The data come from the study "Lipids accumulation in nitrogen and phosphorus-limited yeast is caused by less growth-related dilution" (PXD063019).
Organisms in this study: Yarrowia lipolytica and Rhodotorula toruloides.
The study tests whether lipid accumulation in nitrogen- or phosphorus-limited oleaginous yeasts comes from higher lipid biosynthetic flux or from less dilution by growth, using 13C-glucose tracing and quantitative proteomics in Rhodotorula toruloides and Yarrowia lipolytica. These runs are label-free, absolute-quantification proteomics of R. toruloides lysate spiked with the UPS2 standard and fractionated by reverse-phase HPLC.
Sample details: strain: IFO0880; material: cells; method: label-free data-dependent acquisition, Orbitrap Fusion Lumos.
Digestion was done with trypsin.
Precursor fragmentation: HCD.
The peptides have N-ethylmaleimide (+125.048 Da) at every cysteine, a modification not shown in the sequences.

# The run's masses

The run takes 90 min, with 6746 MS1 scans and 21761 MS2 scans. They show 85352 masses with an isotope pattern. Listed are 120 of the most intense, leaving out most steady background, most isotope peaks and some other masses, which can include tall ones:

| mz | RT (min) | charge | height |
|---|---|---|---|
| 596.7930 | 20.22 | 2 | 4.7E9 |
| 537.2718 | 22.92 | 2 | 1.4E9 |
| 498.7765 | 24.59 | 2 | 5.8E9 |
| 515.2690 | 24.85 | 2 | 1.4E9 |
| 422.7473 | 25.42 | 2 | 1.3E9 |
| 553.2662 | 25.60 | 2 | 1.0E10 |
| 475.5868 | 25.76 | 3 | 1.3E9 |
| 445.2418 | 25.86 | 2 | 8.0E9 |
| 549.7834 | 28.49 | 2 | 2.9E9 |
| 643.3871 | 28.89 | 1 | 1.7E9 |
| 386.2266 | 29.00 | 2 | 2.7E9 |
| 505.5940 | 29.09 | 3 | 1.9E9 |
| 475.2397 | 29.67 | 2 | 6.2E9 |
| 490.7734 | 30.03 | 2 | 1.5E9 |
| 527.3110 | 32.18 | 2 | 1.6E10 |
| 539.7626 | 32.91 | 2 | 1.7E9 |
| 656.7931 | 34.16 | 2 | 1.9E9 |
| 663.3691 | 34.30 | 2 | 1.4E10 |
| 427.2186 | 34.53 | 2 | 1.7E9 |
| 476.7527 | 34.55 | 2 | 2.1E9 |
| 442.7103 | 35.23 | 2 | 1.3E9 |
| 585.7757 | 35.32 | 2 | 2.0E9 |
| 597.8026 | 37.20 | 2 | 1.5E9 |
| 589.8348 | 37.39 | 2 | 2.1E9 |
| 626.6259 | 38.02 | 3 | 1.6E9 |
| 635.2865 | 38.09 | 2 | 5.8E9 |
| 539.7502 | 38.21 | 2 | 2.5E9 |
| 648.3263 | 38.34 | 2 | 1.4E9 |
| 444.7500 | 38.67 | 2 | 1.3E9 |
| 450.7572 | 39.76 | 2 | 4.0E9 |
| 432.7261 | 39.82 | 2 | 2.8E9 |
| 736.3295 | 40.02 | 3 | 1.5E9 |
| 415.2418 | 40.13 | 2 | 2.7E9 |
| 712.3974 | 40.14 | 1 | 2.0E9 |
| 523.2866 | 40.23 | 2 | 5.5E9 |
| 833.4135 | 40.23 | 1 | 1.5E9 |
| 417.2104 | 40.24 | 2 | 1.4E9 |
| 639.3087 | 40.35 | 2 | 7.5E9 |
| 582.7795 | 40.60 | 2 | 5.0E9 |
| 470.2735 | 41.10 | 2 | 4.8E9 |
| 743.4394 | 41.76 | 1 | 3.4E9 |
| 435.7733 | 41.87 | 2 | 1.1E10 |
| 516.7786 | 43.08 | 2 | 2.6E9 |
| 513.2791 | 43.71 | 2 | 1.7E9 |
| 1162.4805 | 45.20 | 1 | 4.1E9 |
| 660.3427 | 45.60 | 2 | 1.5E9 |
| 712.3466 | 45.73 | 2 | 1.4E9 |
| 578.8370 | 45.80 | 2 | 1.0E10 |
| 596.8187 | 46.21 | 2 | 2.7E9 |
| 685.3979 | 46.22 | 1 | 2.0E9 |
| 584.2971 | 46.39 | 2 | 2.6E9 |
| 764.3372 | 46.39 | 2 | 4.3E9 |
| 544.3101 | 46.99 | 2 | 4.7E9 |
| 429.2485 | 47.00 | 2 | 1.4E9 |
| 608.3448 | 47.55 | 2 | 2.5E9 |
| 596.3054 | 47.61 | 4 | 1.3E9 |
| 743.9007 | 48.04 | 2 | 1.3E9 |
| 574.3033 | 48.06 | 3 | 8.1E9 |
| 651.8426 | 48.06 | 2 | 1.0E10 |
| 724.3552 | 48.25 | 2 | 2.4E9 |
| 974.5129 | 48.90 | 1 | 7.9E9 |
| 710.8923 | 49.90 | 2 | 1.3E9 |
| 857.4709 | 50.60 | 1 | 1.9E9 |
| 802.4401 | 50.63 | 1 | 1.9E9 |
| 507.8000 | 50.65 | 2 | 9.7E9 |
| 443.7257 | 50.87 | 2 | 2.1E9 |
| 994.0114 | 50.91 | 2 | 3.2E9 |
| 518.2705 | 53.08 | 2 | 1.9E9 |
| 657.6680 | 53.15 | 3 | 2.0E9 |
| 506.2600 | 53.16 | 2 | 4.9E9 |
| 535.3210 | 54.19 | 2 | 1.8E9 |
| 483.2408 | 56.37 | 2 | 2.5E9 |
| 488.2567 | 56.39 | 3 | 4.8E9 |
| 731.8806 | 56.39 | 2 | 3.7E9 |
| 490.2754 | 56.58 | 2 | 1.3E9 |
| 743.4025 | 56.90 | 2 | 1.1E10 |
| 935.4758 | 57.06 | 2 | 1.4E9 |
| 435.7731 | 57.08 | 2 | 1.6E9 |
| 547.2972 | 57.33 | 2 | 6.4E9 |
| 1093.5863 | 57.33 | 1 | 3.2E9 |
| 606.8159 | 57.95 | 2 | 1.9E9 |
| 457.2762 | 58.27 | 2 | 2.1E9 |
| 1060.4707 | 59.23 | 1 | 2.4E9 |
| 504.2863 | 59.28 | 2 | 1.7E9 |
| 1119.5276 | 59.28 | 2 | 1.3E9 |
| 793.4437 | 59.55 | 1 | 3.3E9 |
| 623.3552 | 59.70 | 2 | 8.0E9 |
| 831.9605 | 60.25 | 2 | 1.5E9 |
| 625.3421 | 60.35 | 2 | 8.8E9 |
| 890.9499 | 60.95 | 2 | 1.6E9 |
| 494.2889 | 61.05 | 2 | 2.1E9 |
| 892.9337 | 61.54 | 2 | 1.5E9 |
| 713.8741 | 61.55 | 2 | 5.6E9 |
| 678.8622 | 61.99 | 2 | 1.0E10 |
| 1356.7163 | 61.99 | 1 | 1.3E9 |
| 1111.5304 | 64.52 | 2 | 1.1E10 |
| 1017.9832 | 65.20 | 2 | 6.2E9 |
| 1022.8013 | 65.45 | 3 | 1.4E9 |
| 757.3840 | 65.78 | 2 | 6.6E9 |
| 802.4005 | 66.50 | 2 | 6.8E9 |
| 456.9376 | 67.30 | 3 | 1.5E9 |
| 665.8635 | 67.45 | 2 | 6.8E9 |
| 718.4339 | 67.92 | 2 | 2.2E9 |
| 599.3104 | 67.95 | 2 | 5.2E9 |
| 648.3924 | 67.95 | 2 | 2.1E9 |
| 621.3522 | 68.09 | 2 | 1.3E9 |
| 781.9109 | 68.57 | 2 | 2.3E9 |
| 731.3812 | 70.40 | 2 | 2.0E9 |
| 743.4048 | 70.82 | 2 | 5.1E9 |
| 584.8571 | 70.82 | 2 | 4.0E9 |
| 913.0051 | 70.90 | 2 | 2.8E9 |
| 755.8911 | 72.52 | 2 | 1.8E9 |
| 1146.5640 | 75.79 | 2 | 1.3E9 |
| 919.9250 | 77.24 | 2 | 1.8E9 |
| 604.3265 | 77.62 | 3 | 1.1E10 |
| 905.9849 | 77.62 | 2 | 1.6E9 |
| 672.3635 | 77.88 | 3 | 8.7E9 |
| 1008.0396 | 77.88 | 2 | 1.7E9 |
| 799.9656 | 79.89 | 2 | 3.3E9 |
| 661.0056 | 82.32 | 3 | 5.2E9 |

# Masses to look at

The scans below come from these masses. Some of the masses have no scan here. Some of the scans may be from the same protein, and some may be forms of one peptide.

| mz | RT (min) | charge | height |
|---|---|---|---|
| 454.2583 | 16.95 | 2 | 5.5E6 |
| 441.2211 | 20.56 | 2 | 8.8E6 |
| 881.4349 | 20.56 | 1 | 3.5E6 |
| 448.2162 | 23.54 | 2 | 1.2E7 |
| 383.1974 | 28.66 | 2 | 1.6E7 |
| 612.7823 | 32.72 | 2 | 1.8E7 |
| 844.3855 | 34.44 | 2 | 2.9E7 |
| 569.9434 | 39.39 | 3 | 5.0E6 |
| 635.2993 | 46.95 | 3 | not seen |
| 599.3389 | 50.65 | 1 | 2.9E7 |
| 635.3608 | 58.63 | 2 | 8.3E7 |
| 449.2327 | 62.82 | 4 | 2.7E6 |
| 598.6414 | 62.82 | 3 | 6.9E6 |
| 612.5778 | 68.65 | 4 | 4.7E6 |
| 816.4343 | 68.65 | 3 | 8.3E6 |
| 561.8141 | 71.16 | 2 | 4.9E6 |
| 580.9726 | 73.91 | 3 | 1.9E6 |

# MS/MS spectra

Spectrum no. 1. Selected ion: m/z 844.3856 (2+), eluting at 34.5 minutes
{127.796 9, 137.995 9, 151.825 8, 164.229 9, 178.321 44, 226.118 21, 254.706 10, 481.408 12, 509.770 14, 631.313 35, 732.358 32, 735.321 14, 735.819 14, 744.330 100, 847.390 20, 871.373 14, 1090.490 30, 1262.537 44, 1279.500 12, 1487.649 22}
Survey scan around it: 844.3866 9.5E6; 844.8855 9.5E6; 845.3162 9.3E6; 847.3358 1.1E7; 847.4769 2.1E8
Rank 1: VTPQGDGWDTPANSSR (90%)
Matched peaks: 631.313 [y6]; 732.358 [y7]; 847.390 [y8]; 1090.490 [y10]; 1262.537 [y12]; 1487.649 [y14]; 744.330 [y14++]; 735.321 [y14-H2O++]; 735.819 [y14-NH3++]; 226.118 [internal-PQ]

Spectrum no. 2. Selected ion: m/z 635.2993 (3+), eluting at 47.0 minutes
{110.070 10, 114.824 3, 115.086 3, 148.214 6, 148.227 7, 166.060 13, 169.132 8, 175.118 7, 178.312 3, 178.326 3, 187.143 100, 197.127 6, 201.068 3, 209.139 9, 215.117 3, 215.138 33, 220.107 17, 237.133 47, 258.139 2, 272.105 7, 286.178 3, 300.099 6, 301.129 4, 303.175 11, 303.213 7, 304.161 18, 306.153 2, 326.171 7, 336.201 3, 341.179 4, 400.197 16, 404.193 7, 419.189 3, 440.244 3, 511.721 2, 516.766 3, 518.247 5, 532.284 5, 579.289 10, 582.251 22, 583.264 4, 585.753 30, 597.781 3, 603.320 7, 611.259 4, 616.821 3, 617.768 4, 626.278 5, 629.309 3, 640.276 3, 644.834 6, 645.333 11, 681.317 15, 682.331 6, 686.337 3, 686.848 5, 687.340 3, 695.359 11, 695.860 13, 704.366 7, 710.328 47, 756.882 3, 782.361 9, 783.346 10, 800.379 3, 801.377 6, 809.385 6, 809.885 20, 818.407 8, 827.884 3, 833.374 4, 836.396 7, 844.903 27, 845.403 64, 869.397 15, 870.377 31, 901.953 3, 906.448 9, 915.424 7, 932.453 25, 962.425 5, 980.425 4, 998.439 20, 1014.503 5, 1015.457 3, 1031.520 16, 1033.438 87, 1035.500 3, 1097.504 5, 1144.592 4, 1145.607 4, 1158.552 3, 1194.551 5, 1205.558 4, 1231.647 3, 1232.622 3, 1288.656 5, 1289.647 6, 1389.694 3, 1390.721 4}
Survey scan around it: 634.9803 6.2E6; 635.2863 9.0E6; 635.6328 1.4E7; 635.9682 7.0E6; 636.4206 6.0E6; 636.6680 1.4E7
Rank 1: VHVDQMPVESTVYDER (99%)
Matched peaks: 175.118 [y1]; 304.161 [y2]; 419.189 [y3]; 582.251 [y4]; 681.317 [y5]; 782.361 [y6]; 869.397 [y7]; 998.439 [y8]; 1097.504 [y9]; 1194.551 [y10]; 597.781 [y10++]; 237.133 [b2]; 336.201 [b3]; 579.289 [b5]; 710.328 [b6]; 404.193 [b7++]; 906.448 [b8]; 1035.500 [b9]; 518.247 [b9++]; 980.425 [y8-H2O]; 1205.558 [b11-H2O]; 209.139 [a2]; 682.331 [a6]; 326.171 [internal-PVE]; 110.070 [imm(H)]

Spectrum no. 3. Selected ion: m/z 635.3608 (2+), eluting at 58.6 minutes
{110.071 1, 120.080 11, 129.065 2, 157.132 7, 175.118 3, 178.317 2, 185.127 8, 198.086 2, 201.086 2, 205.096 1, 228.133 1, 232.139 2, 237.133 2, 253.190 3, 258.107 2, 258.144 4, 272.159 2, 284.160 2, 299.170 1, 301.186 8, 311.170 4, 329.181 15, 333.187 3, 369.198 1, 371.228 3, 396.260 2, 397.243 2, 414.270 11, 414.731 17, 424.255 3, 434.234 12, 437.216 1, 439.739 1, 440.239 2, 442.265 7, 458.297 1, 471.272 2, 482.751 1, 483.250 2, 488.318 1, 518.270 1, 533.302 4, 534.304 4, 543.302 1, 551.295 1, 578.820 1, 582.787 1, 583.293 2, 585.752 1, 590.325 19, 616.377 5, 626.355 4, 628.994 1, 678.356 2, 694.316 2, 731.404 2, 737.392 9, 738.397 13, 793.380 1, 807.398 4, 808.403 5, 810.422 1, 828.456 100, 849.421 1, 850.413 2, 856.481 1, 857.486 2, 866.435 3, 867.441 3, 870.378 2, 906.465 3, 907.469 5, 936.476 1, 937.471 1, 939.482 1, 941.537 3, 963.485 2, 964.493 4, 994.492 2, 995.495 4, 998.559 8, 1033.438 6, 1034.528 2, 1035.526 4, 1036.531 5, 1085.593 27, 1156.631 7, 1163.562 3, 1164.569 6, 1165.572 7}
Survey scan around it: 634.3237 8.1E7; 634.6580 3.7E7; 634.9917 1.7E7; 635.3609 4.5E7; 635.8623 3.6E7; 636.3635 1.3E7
Rank 1: IASGLPDQSLLR (99%)
Matched peaks: 175.118 [y1]; 488.318 [y4]; 616.377 [y5]; 731.404 [y6]; 828.456 [y7]; 414.731 [y7++]; 941.537 [y8]; 471.272 [y8++]; 998.559 [y9]; 1085.593 [y10]; 543.302 [y10++]; 1156.631 [y11]; 578.820 [y11++]; 185.127 [b2]; 272.159 [b3]; 329.181 [b4]; 442.265 [b5]; 311.170 [b4-H2O]; 424.255 [b5-H2O]; 157.132 [a2]; 301.186 [a4]; 414.270 [a5]; 626.355 [p-H2O++]; 258.144 [internal-SGL]
Another precursor seems to contribute: IGEHLQEVGAEFGVTTGR, 3+, precursor 633.99. Ions: 232.139 [y2]; 333.187 [y3]; 434.234 [y4]; 437.216 [b4]; 533.302 [y5]; 590.325 [y6]; 678.356 [b6]; 737.392 [y7]; 807.398 [b7]; 866.435 [y8]; 906.465 [b8]; 937.471 [y9]; 963.485 [b9]; 994.492 [y10]; 1034.528 [b10]; 1163.562 [b11]

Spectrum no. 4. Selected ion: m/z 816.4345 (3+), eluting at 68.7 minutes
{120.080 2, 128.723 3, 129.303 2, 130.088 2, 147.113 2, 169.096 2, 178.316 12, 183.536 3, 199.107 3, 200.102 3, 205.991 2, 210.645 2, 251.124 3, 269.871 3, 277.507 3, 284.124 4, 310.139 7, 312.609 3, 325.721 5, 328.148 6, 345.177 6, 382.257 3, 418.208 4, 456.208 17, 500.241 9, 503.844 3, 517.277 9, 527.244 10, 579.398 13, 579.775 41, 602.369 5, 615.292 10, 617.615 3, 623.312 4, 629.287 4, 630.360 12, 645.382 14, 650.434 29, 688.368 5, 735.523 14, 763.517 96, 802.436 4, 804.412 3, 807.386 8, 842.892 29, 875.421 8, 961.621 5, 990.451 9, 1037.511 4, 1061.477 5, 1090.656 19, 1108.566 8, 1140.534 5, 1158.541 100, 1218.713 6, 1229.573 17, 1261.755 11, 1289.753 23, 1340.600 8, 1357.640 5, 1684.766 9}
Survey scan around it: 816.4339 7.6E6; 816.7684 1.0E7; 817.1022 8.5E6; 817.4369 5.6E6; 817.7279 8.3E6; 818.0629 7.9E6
Rank 1: RVPLIAIPTEQAPADFVEHSEK (99%)
Matched peaks: 147.113 [y1]; 500.241 [y4]; 629.287 [y5]; 875.421 [y7]; 990.451 [y8]; 1061.477 [y9]; 1158.541 [y10]; 579.775 [y10++]; 1229.573 [y11]; 615.292 [y11++]; 1357.640 [y12]; 1684.766 [y15]; 842.892 [y15++]; 579.398 [b5]; 650.434 [b6]; 325.721 [b6++]; 763.517 [b7]; 382.257 [b7++]; 961.621 [b9]; 1090.656 [b10]; 1218.713 [b11]; 1289.753 [b12]; 645.382 [b12++]; 130.088 [y1-NH3]; 345.177 [y3-H2O]; 1140.534 [y10-H2O]; 1340.600 [y12-NH3]; 120.080 [b2-NH3++]; 735.523 [a7]; 1261.755 [a12]; 169.096 [internal-AP]; 199.107 [internal-PT]; 200.102 [internal-QA]; 284.124 [internal-PAD]; 310.139 [internal-PTE-H2O]; 328.148 [internal-PTE]; 456.208 [internal-PTEQ]; 527.244 [internal-PTEQA]

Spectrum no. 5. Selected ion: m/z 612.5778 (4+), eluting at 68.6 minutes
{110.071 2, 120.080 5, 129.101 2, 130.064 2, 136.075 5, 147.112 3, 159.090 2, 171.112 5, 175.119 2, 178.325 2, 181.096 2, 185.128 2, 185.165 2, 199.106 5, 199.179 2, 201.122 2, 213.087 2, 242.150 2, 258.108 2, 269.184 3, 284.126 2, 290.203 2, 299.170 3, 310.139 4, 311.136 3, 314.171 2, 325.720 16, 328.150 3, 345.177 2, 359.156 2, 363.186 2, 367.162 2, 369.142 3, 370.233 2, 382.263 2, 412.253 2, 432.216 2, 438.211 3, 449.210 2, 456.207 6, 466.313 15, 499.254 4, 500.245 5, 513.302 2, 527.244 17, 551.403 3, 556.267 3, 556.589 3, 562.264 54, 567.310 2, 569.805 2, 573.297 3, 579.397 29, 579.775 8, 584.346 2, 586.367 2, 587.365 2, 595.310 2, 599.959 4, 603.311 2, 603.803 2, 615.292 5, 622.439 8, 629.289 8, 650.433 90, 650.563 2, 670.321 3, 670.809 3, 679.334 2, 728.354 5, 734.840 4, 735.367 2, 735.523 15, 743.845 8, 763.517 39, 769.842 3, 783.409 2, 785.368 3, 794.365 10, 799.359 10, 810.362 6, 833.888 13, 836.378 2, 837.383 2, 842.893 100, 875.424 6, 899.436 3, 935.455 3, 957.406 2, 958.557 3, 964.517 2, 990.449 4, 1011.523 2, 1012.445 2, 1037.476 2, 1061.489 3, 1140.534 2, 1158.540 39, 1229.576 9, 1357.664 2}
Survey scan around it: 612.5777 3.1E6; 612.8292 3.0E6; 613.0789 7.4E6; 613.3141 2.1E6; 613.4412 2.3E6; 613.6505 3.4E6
The same neutral mass as scan 4, in a different charge state and at about the same time. The peaks in common include scan 4's y7, y8, y9, y10, y10++, y11, y11++ and y15++.
Rank 1: RVPLIAIPTEQAPADFVEHSEK (99%)
Matched peaks: 147.112 [y1]; 363.186 [y3]; 500.245 [y4]; 629.289 [y5]; 728.354 [y6]; 875.424 [y7]; 438.211 [y7++]; 990.449 [y8]; 1061.489 [y9]; 1158.540 [y10]; 579.775 [y10++]; 1229.576 [y11]; 615.292 [y11++]; 743.845 [y13++]; 794.365 [y14++]; 842.893 [y15++]; 562.264 [y15+++]; 899.436 [y16++]; 599.959 [y16+++]; 466.313 [b4]; 579.397 [b5]; 290.203 [b5++]; 650.433 [b6]; 325.720 [b6++]; 763.517 [b7]; 382.263 [b7++]; 129.101 [y1-H2O]; 345.177 [y3-H2O]; 1140.534 [y10-H2O]; 670.321 [y12-H2O++]; 670.809 [y12-NH3++]; 734.840 [y13-H2O++]; 785.368 [y14-H2O++]; 833.888 [y15-H2O++]; 120.080 [b2-NH3++]; 551.403 [a5]; 622.439 [a6]; 735.523 [a7]; 171.112 [internal-PT-CO]; 181.096 [internal-PT-H2O]; 185.128 [internal-IA]; 199.106 [internal-PT]; 258.108 [internal-EQ]; 310.139 [internal-PTE-H2O]; 328.150 [internal-PTE]; 359.156 [internal-TEQ]; 456.207 [internal-PTEQ]; 527.244 [internal-PTEQA]; 110.071 [imm(H)]

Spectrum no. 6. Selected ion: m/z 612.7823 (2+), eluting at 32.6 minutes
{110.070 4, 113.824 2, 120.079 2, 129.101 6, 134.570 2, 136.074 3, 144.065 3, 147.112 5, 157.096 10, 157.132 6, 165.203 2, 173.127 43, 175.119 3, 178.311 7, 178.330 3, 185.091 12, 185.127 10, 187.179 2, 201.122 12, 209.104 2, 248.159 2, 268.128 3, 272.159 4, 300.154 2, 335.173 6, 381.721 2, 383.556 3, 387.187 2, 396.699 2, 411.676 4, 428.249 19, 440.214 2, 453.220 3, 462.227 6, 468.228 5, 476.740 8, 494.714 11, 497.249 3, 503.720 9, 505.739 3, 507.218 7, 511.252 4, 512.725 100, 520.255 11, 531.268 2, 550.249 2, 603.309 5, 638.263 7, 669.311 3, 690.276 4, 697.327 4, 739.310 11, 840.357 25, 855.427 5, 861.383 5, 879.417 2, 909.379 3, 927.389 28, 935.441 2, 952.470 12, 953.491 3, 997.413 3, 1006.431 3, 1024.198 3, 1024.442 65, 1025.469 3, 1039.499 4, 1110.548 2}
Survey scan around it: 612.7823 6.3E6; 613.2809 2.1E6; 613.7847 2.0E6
Rank 1: TVPSTTMGDGMK (99%)
Matched peaks: 147.112 [y1]; 335.173 [y3]; 507.218 [y5]; 638.263 [y6]; 739.310 [y7]; 840.357 [y8]; 927.389 [y9]; 1024.442 [y10]; 512.725 [y10++]; 201.122 [b2]; 129.101 [y1-H2O]; 411.676 [y8-H2O++]; 909.379 [y9-H2O]; 1006.431 [y10-H2O]; 503.720 [y10-H2O++]; 173.127 [a2]; 157.096 [internal-PS-CO]; 185.091 [internal-PS]; 387.187 [internal-PSTT]

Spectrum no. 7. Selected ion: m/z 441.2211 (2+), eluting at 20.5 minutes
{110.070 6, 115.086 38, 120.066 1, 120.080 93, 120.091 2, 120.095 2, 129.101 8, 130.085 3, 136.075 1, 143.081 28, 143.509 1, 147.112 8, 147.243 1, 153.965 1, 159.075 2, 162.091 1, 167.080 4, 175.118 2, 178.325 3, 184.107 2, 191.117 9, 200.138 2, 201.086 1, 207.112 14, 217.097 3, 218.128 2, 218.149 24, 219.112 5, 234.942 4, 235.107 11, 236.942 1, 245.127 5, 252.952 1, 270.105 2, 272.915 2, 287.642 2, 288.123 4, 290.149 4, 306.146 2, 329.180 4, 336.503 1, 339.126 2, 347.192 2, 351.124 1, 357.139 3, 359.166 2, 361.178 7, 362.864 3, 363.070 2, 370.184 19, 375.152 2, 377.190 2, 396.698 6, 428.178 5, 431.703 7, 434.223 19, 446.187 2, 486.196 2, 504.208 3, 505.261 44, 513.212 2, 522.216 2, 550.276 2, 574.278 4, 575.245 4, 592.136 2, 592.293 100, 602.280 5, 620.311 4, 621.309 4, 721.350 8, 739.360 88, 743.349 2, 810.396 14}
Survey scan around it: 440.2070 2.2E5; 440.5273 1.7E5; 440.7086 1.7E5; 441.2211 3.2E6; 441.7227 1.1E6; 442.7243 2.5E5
Rank 1: AAFSASEAK (99%)
Matched peaks: 147.112 [y1]; 218.149 [y2]; 347.192 [y3]; 434.223 [y4]; 505.261 [y5]; 592.293 [y6]; 739.360 [y7]; 370.184 [y7++]; 810.396 [y8]; 143.081 [b2]; 290.149 [b3]; 129.101 [y1-H2O]; 130.085 [y1-NH3]; 200.138 [y2-H2O]; 329.180 [y3-H2O]; 574.278 [y6-H2O]; 287.642 [y6-H2O++]; 721.350 [y7-H2O]; 361.178 [y7-H2O++]; 396.698 [y8-H2O++]; 359.166 [b4-H2O]; 115.086 [a2]; 159.075 [internal-SA]; 191.117 [internal-AF-CO]; 201.086 [internal-EA]; 207.112 [internal-FS-CO]; 217.097 [internal-FS-H2O]; 219.112 [internal-AF]; 235.107 [internal-FS]; 306.146 [internal-AFS]; 375.152 [internal-SASE]; 120.080 [imm(F)]

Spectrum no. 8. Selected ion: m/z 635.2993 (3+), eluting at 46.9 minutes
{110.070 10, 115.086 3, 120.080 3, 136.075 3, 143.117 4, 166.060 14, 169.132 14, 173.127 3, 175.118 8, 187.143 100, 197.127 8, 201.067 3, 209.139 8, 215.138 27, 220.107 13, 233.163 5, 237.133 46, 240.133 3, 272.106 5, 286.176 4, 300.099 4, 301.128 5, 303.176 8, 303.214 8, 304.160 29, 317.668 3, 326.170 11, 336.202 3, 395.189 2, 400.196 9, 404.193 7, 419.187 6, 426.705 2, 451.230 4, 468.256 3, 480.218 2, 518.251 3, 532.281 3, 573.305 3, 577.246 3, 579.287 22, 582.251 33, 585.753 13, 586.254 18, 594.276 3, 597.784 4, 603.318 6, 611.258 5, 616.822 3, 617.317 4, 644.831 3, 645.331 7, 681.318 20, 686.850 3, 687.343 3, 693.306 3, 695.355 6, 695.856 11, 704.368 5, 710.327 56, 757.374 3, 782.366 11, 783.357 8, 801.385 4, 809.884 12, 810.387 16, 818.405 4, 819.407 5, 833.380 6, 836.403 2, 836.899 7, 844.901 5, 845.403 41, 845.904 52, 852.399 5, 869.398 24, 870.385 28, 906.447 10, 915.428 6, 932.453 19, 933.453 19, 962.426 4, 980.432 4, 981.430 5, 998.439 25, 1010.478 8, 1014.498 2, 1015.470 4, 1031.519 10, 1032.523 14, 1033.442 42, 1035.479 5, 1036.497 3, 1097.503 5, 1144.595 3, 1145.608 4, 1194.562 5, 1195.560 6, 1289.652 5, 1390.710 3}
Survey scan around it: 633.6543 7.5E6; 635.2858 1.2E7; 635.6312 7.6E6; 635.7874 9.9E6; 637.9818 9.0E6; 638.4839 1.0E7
The same precursor as scan 2 and at about the same time. Shared peaks include that scan's y4, y5, y6, y7, y8, y9, y10 and y10++.
Rank 1: VHVDQMPVESTVYDER (99%)
Matched peaks: 175.118 [y1]; 304.160 [y2]; 419.187 [y3]; 582.251 [y4]; 681.318 [y5]; 782.366 [y6]; 869.398 [y7]; 998.439 [y8]; 1097.503 [y9]; 1194.562 [y10]; 597.784 [y10++]; 237.133 [b2]; 336.202 [b3]; 451.230 [b4]; 579.287 [b5]; 710.327 [b6]; 404.193 [b7++]; 906.447 [b8]; 518.251 [b9++]; 980.432 [y8-H2O]; 693.306 [b6-NH3]; 395.189 [b7-H2O++]; 209.139 [a2]; 326.170 [internal-PVE]; 480.218 [internal-HVDQ]; 110.070 [imm(H)]; 136.075 [imm(Y)]; 981.430 [y8-H2O iso1]; 1195.560 [y10 iso1]

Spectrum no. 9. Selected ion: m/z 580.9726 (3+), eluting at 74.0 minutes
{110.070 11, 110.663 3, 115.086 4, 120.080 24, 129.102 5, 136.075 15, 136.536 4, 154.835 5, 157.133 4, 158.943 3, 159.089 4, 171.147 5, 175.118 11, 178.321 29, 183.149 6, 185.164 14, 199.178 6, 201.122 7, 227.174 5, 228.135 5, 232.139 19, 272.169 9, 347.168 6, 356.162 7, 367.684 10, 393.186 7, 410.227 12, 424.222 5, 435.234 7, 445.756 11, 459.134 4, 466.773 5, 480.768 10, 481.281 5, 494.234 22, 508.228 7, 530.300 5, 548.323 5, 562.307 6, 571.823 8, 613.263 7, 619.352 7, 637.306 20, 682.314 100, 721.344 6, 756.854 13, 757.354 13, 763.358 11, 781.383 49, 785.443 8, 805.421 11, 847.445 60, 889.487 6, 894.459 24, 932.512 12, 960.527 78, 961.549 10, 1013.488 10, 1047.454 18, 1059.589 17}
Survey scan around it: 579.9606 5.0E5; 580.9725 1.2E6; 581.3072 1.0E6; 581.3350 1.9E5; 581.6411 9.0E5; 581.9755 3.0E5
Rank 1: ASPHPFPILVTSFN[Deamidated]GR (99%)
Matched peaks: 175.118 [y1]; 232.139 [y2]; 347.168 [y3]; 494.234 [y4]; 682.314 [y6]; 781.383 [y7]; 894.459 [y8]; 393.186 [b4]; 637.306 [b6]; 367.684 [b7++]; 847.445 [b8]; 424.222 [b8++]; 960.527 [b9]; 480.768 [b9++]; 1059.589 [b10]; 530.300 [b10++]; 571.823 [b11-H2O++]; 228.135 [a3]; 199.178 [internal-IL-CO]; 201.122 [internal-VT]; 227.174 [internal-IL]; 110.070 [imm(H)]; 120.080 [imm(F)]

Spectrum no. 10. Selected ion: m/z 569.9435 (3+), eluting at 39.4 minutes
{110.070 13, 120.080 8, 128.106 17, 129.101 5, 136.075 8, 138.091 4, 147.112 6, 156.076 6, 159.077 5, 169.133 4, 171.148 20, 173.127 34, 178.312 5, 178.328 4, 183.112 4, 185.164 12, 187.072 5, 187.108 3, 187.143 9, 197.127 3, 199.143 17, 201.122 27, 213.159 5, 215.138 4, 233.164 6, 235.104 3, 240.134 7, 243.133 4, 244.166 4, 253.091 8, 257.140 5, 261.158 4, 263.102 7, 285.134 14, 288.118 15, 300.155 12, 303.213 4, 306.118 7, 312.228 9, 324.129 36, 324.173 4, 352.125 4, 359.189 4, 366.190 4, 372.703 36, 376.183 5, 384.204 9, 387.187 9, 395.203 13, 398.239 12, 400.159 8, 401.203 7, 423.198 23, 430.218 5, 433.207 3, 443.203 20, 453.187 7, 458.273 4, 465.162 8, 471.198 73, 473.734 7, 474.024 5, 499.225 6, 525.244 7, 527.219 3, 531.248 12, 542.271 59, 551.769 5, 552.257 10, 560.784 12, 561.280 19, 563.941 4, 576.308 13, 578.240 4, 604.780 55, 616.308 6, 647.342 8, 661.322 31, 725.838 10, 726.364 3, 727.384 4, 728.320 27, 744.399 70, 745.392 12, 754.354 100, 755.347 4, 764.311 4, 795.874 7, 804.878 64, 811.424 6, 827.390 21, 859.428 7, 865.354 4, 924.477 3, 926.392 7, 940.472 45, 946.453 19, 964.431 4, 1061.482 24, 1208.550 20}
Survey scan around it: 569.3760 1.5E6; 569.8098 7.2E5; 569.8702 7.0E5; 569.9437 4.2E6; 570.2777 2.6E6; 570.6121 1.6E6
Rank 1: none found

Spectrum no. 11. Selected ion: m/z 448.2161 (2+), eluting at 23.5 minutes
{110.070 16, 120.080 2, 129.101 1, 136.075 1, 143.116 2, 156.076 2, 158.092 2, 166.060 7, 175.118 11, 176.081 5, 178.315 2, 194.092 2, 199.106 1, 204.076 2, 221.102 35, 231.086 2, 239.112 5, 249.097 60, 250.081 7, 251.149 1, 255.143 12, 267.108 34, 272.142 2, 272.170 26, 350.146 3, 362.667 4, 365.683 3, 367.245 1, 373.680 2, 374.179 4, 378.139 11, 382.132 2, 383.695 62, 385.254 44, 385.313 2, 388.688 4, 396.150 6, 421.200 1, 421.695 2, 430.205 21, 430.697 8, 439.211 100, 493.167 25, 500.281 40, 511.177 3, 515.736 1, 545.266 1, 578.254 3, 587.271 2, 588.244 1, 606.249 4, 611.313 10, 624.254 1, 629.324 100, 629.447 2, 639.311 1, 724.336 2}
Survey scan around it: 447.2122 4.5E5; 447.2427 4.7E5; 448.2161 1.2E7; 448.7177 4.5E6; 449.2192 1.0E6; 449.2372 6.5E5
Rank 1: none found

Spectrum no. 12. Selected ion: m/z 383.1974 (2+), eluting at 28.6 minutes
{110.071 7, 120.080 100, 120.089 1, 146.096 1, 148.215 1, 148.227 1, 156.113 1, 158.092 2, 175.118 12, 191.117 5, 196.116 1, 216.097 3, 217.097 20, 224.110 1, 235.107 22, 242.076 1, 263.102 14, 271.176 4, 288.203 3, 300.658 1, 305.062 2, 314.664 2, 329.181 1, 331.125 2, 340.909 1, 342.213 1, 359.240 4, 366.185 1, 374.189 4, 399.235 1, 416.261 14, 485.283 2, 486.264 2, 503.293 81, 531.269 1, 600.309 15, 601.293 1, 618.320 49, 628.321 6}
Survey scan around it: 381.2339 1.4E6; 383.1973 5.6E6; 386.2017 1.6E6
Rank 1: FDSGALR (99%)
Matched peaks: 175.118 [y1]; 288.203 [y2]; 359.240 [y3]; 416.261 [y4]; 503.293 [y5]; 618.320 [y6]; 263.102 [b2]; 158.092 [y1-NH3]; 271.176 [y2-NH3]; 342.213 [y3-NH3]; 399.235 [y4-NH3]; 485.283 [y5-H2O]; 486.264 [y5-NH3]; 600.309 [y6-H2O]; 601.293 [y6-NH3]; 300.658 [y6-H2O++]; 235.107 [a2]; 374.189 [p-H2O++]; 216.097 [internal-SGA]; 329.181 [internal-SGAL]; 331.125 [internal-DSGA]; 120.080 [imm(F)]

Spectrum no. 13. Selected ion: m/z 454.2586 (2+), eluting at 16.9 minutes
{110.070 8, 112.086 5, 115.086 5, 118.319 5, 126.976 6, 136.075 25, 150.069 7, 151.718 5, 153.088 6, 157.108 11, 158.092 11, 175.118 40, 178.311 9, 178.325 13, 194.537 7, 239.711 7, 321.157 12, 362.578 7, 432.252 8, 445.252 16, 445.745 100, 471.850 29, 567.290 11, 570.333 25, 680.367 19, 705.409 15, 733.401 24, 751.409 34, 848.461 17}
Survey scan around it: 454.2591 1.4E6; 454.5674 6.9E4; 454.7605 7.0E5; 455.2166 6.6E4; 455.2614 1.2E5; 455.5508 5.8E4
Rank 1: RALGTAYR (90%)
Matched peaks: 175.118 [y1]; 567.290 [y5]; 680.367 [y6]; 751.409 [y7]; 570.333 [b6]; 733.401 [b7]; 157.108 [y1-H2O]; 158.092 [y1-NH3]; 321.157 [y2-NH3]; 445.252 [p-H2O++]; 445.745 [p-NH3++]; 112.086 [imm(R-NH3)]; 136.075 [imm(Y)]

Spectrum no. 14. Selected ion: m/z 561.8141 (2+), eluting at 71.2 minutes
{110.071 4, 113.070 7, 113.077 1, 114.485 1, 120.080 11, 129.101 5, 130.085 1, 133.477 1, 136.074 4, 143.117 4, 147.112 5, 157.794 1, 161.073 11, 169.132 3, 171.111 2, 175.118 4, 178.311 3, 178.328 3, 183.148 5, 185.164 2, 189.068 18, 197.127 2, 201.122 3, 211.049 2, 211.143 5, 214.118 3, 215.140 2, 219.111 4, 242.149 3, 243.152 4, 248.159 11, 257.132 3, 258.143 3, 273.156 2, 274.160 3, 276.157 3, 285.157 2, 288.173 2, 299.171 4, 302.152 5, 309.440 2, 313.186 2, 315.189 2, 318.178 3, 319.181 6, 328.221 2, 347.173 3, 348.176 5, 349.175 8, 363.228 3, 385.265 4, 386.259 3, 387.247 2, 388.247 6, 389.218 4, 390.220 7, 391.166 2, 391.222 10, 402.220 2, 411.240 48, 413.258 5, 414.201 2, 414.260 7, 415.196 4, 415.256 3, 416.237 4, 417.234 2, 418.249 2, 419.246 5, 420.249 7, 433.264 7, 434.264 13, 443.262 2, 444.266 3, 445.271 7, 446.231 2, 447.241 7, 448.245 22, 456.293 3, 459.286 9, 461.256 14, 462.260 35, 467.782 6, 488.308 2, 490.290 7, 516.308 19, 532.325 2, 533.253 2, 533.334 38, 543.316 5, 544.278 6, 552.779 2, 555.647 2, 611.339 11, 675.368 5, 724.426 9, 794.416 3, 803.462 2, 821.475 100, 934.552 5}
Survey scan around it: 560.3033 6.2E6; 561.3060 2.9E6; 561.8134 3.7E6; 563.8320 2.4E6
Rank 1: GMIPLSTYLK (98%)
Matched peaks: 147.112 [y1]; 611.339 [y5]; 724.426 [y6]; 821.475 [y7]; 411.240 [y7++]; 934.552 [y8]; 467.782 [y8++]; 189.068 [b2]; 302.152 [b3]; 129.101 [y1-H2O]; 130.085 [y1-NH3]; 803.462 [y7-H2O]; 161.073 [a2]; 274.160 [a3]; 675.368 [internal-PLSTYL]; 136.074 [imm(Y)]

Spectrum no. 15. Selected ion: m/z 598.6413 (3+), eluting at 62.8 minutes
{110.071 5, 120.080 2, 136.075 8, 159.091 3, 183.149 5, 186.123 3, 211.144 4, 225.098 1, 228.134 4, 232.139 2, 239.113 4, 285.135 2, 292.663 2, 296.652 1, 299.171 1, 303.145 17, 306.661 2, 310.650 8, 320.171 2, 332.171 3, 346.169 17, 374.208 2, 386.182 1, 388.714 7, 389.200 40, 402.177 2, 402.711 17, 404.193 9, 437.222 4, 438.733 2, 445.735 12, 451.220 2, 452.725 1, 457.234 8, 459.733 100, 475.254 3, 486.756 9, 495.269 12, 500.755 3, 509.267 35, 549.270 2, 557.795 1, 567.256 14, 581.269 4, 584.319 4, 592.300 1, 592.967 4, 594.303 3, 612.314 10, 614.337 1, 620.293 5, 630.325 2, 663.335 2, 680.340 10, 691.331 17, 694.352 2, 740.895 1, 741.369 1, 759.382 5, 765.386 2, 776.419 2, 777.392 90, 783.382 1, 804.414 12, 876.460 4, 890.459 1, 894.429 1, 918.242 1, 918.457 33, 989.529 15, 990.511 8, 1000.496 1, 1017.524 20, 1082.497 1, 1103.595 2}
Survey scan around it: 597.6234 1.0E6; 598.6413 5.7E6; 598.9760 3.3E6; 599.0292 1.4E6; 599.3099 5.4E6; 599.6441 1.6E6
Rank 1: YRHYALNVPLYTHF (99%)
Matched peaks: 303.145 [y2]; 404.193 [y3]; 567.256 [y4]; 680.340 [y5]; 777.392 [y6]; 389.200 [y6++]; 876.460 [y7]; 438.733 [y7++]; 990.511 [y8]; 1103.595 [y9]; 320.171 [b2]; 457.234 [b3]; 620.293 [b4]; 310.650 [b4++]; 691.331 [b5]; 346.169 [b5++]; 804.414 [b6]; 402.711 [b6++]; 918.457 [b7]; 459.733 [b7++]; 1017.524 [b8]; 509.267 [b8++]; 557.795 [b9++]; 614.337 [b10++]; 285.135 [y2-H2O]; 386.182 [y3-H2O]; 759.382 [y6-H2O]; 486.756 [y8-H2O++]; 451.220 [b7-NH3++]; 1000.496 [b8-NH3]; 500.755 [b8-NH3++]; 592.300 [a4]; 663.335 [a5]; 776.419 [a6]; 890.459 [a7]; 989.529 [a8]; 592.967 [p-NH3+++]; 183.149 [internal-PL-CO]; 211.144 [internal-PL]; 228.134 [internal-LN]; 239.113 [internal-TH]; 299.171 [internal-ALN]; 374.208 [internal-PLY]; 402.177 [internal-YTH]; 475.254 [internal-PLYT]; 612.314 [internal-PLYTH]; 110.071 [imm(H)]; 120.080 [imm(F)]; 136.075 [imm(Y)]

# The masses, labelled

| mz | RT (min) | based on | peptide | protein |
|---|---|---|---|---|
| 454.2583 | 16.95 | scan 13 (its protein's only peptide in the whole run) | RALGTAYR | 40S ribosomal protein s23 (A0A511KDV7) (rests on one peptide) |
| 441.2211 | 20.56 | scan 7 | AAFSASEAK | Succinate--CoA ligase [ADP-forming] subunit beta, mitochondrial (A0A0K3CFM7) |
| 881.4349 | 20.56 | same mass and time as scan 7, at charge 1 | AAFSASEAK | Succinate--CoA ligase [ADP-forming] subunit beta, mitochondrial (A0A0K3CFM7) |
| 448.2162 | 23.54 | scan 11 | unknown | - |
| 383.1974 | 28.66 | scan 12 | FDSGALR | DIS3-like exonuclease 2 (A0A0K3CRX3) |
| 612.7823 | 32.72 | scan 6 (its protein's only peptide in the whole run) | TVPSTTMGDGMK | FGENESH: predicted gene_3.153 protein (A0A0K3CF75) (rests on one peptide) |
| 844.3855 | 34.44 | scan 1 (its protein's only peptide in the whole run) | VTPQGDGWDTPANSSR | Proteophosphoglycan ppg4 (A0A2T0AII8) (rests on one peptide) |
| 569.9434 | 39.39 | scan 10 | unknown | - |
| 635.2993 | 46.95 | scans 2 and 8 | VHVDQMPVESTVYDER | DIS3-like exonuclease 2 (A0A0K3CRX3) |
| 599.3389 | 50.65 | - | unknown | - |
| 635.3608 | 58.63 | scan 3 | IASGLPDQSLLR | DIS3-like exonuclease 2 (A0A0K3CRX3) |
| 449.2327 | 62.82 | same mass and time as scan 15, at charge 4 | YRHYALNVPLYTHF | DIS3-like exonuclease 2 (A0A0K3CRX3) |
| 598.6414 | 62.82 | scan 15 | YRHYALNVPLYTHF | DIS3-like exonuclease 2 (A0A0K3CRX3) |
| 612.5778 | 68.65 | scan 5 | RVPLIAIPTEQAPADFVEHSEK | DIS3-like exonuclease 2 (A0A0K3CRX3) |
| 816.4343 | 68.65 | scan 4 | RVPLIAIPTEQAPADFVEHSEK | DIS3-like exonuclease 2 (A0A0K3CRX3) |
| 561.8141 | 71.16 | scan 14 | GMIPLSTYLK | RHTO0S19e02322g1_1 (A0A061BL35) |
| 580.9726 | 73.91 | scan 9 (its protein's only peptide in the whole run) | ASPHPFPILVTSFN[Deamidated]GR | tRNA (guanine(9)-N1)-methyltransferase (A0A0K3C7F0) (rests on one peptide) |

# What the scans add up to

- Scans 2, 3, 4, 5, 8, 12 and 15: 5 peptides of DIS3-like exonuclease 2 (FGENESH: predicted gene_11.273, A0A0K3CRX3). These scans cover residues 777-798, 1043-1049, 1095-1106, 1178-1191 and 1302-1317 of its 1450 residues.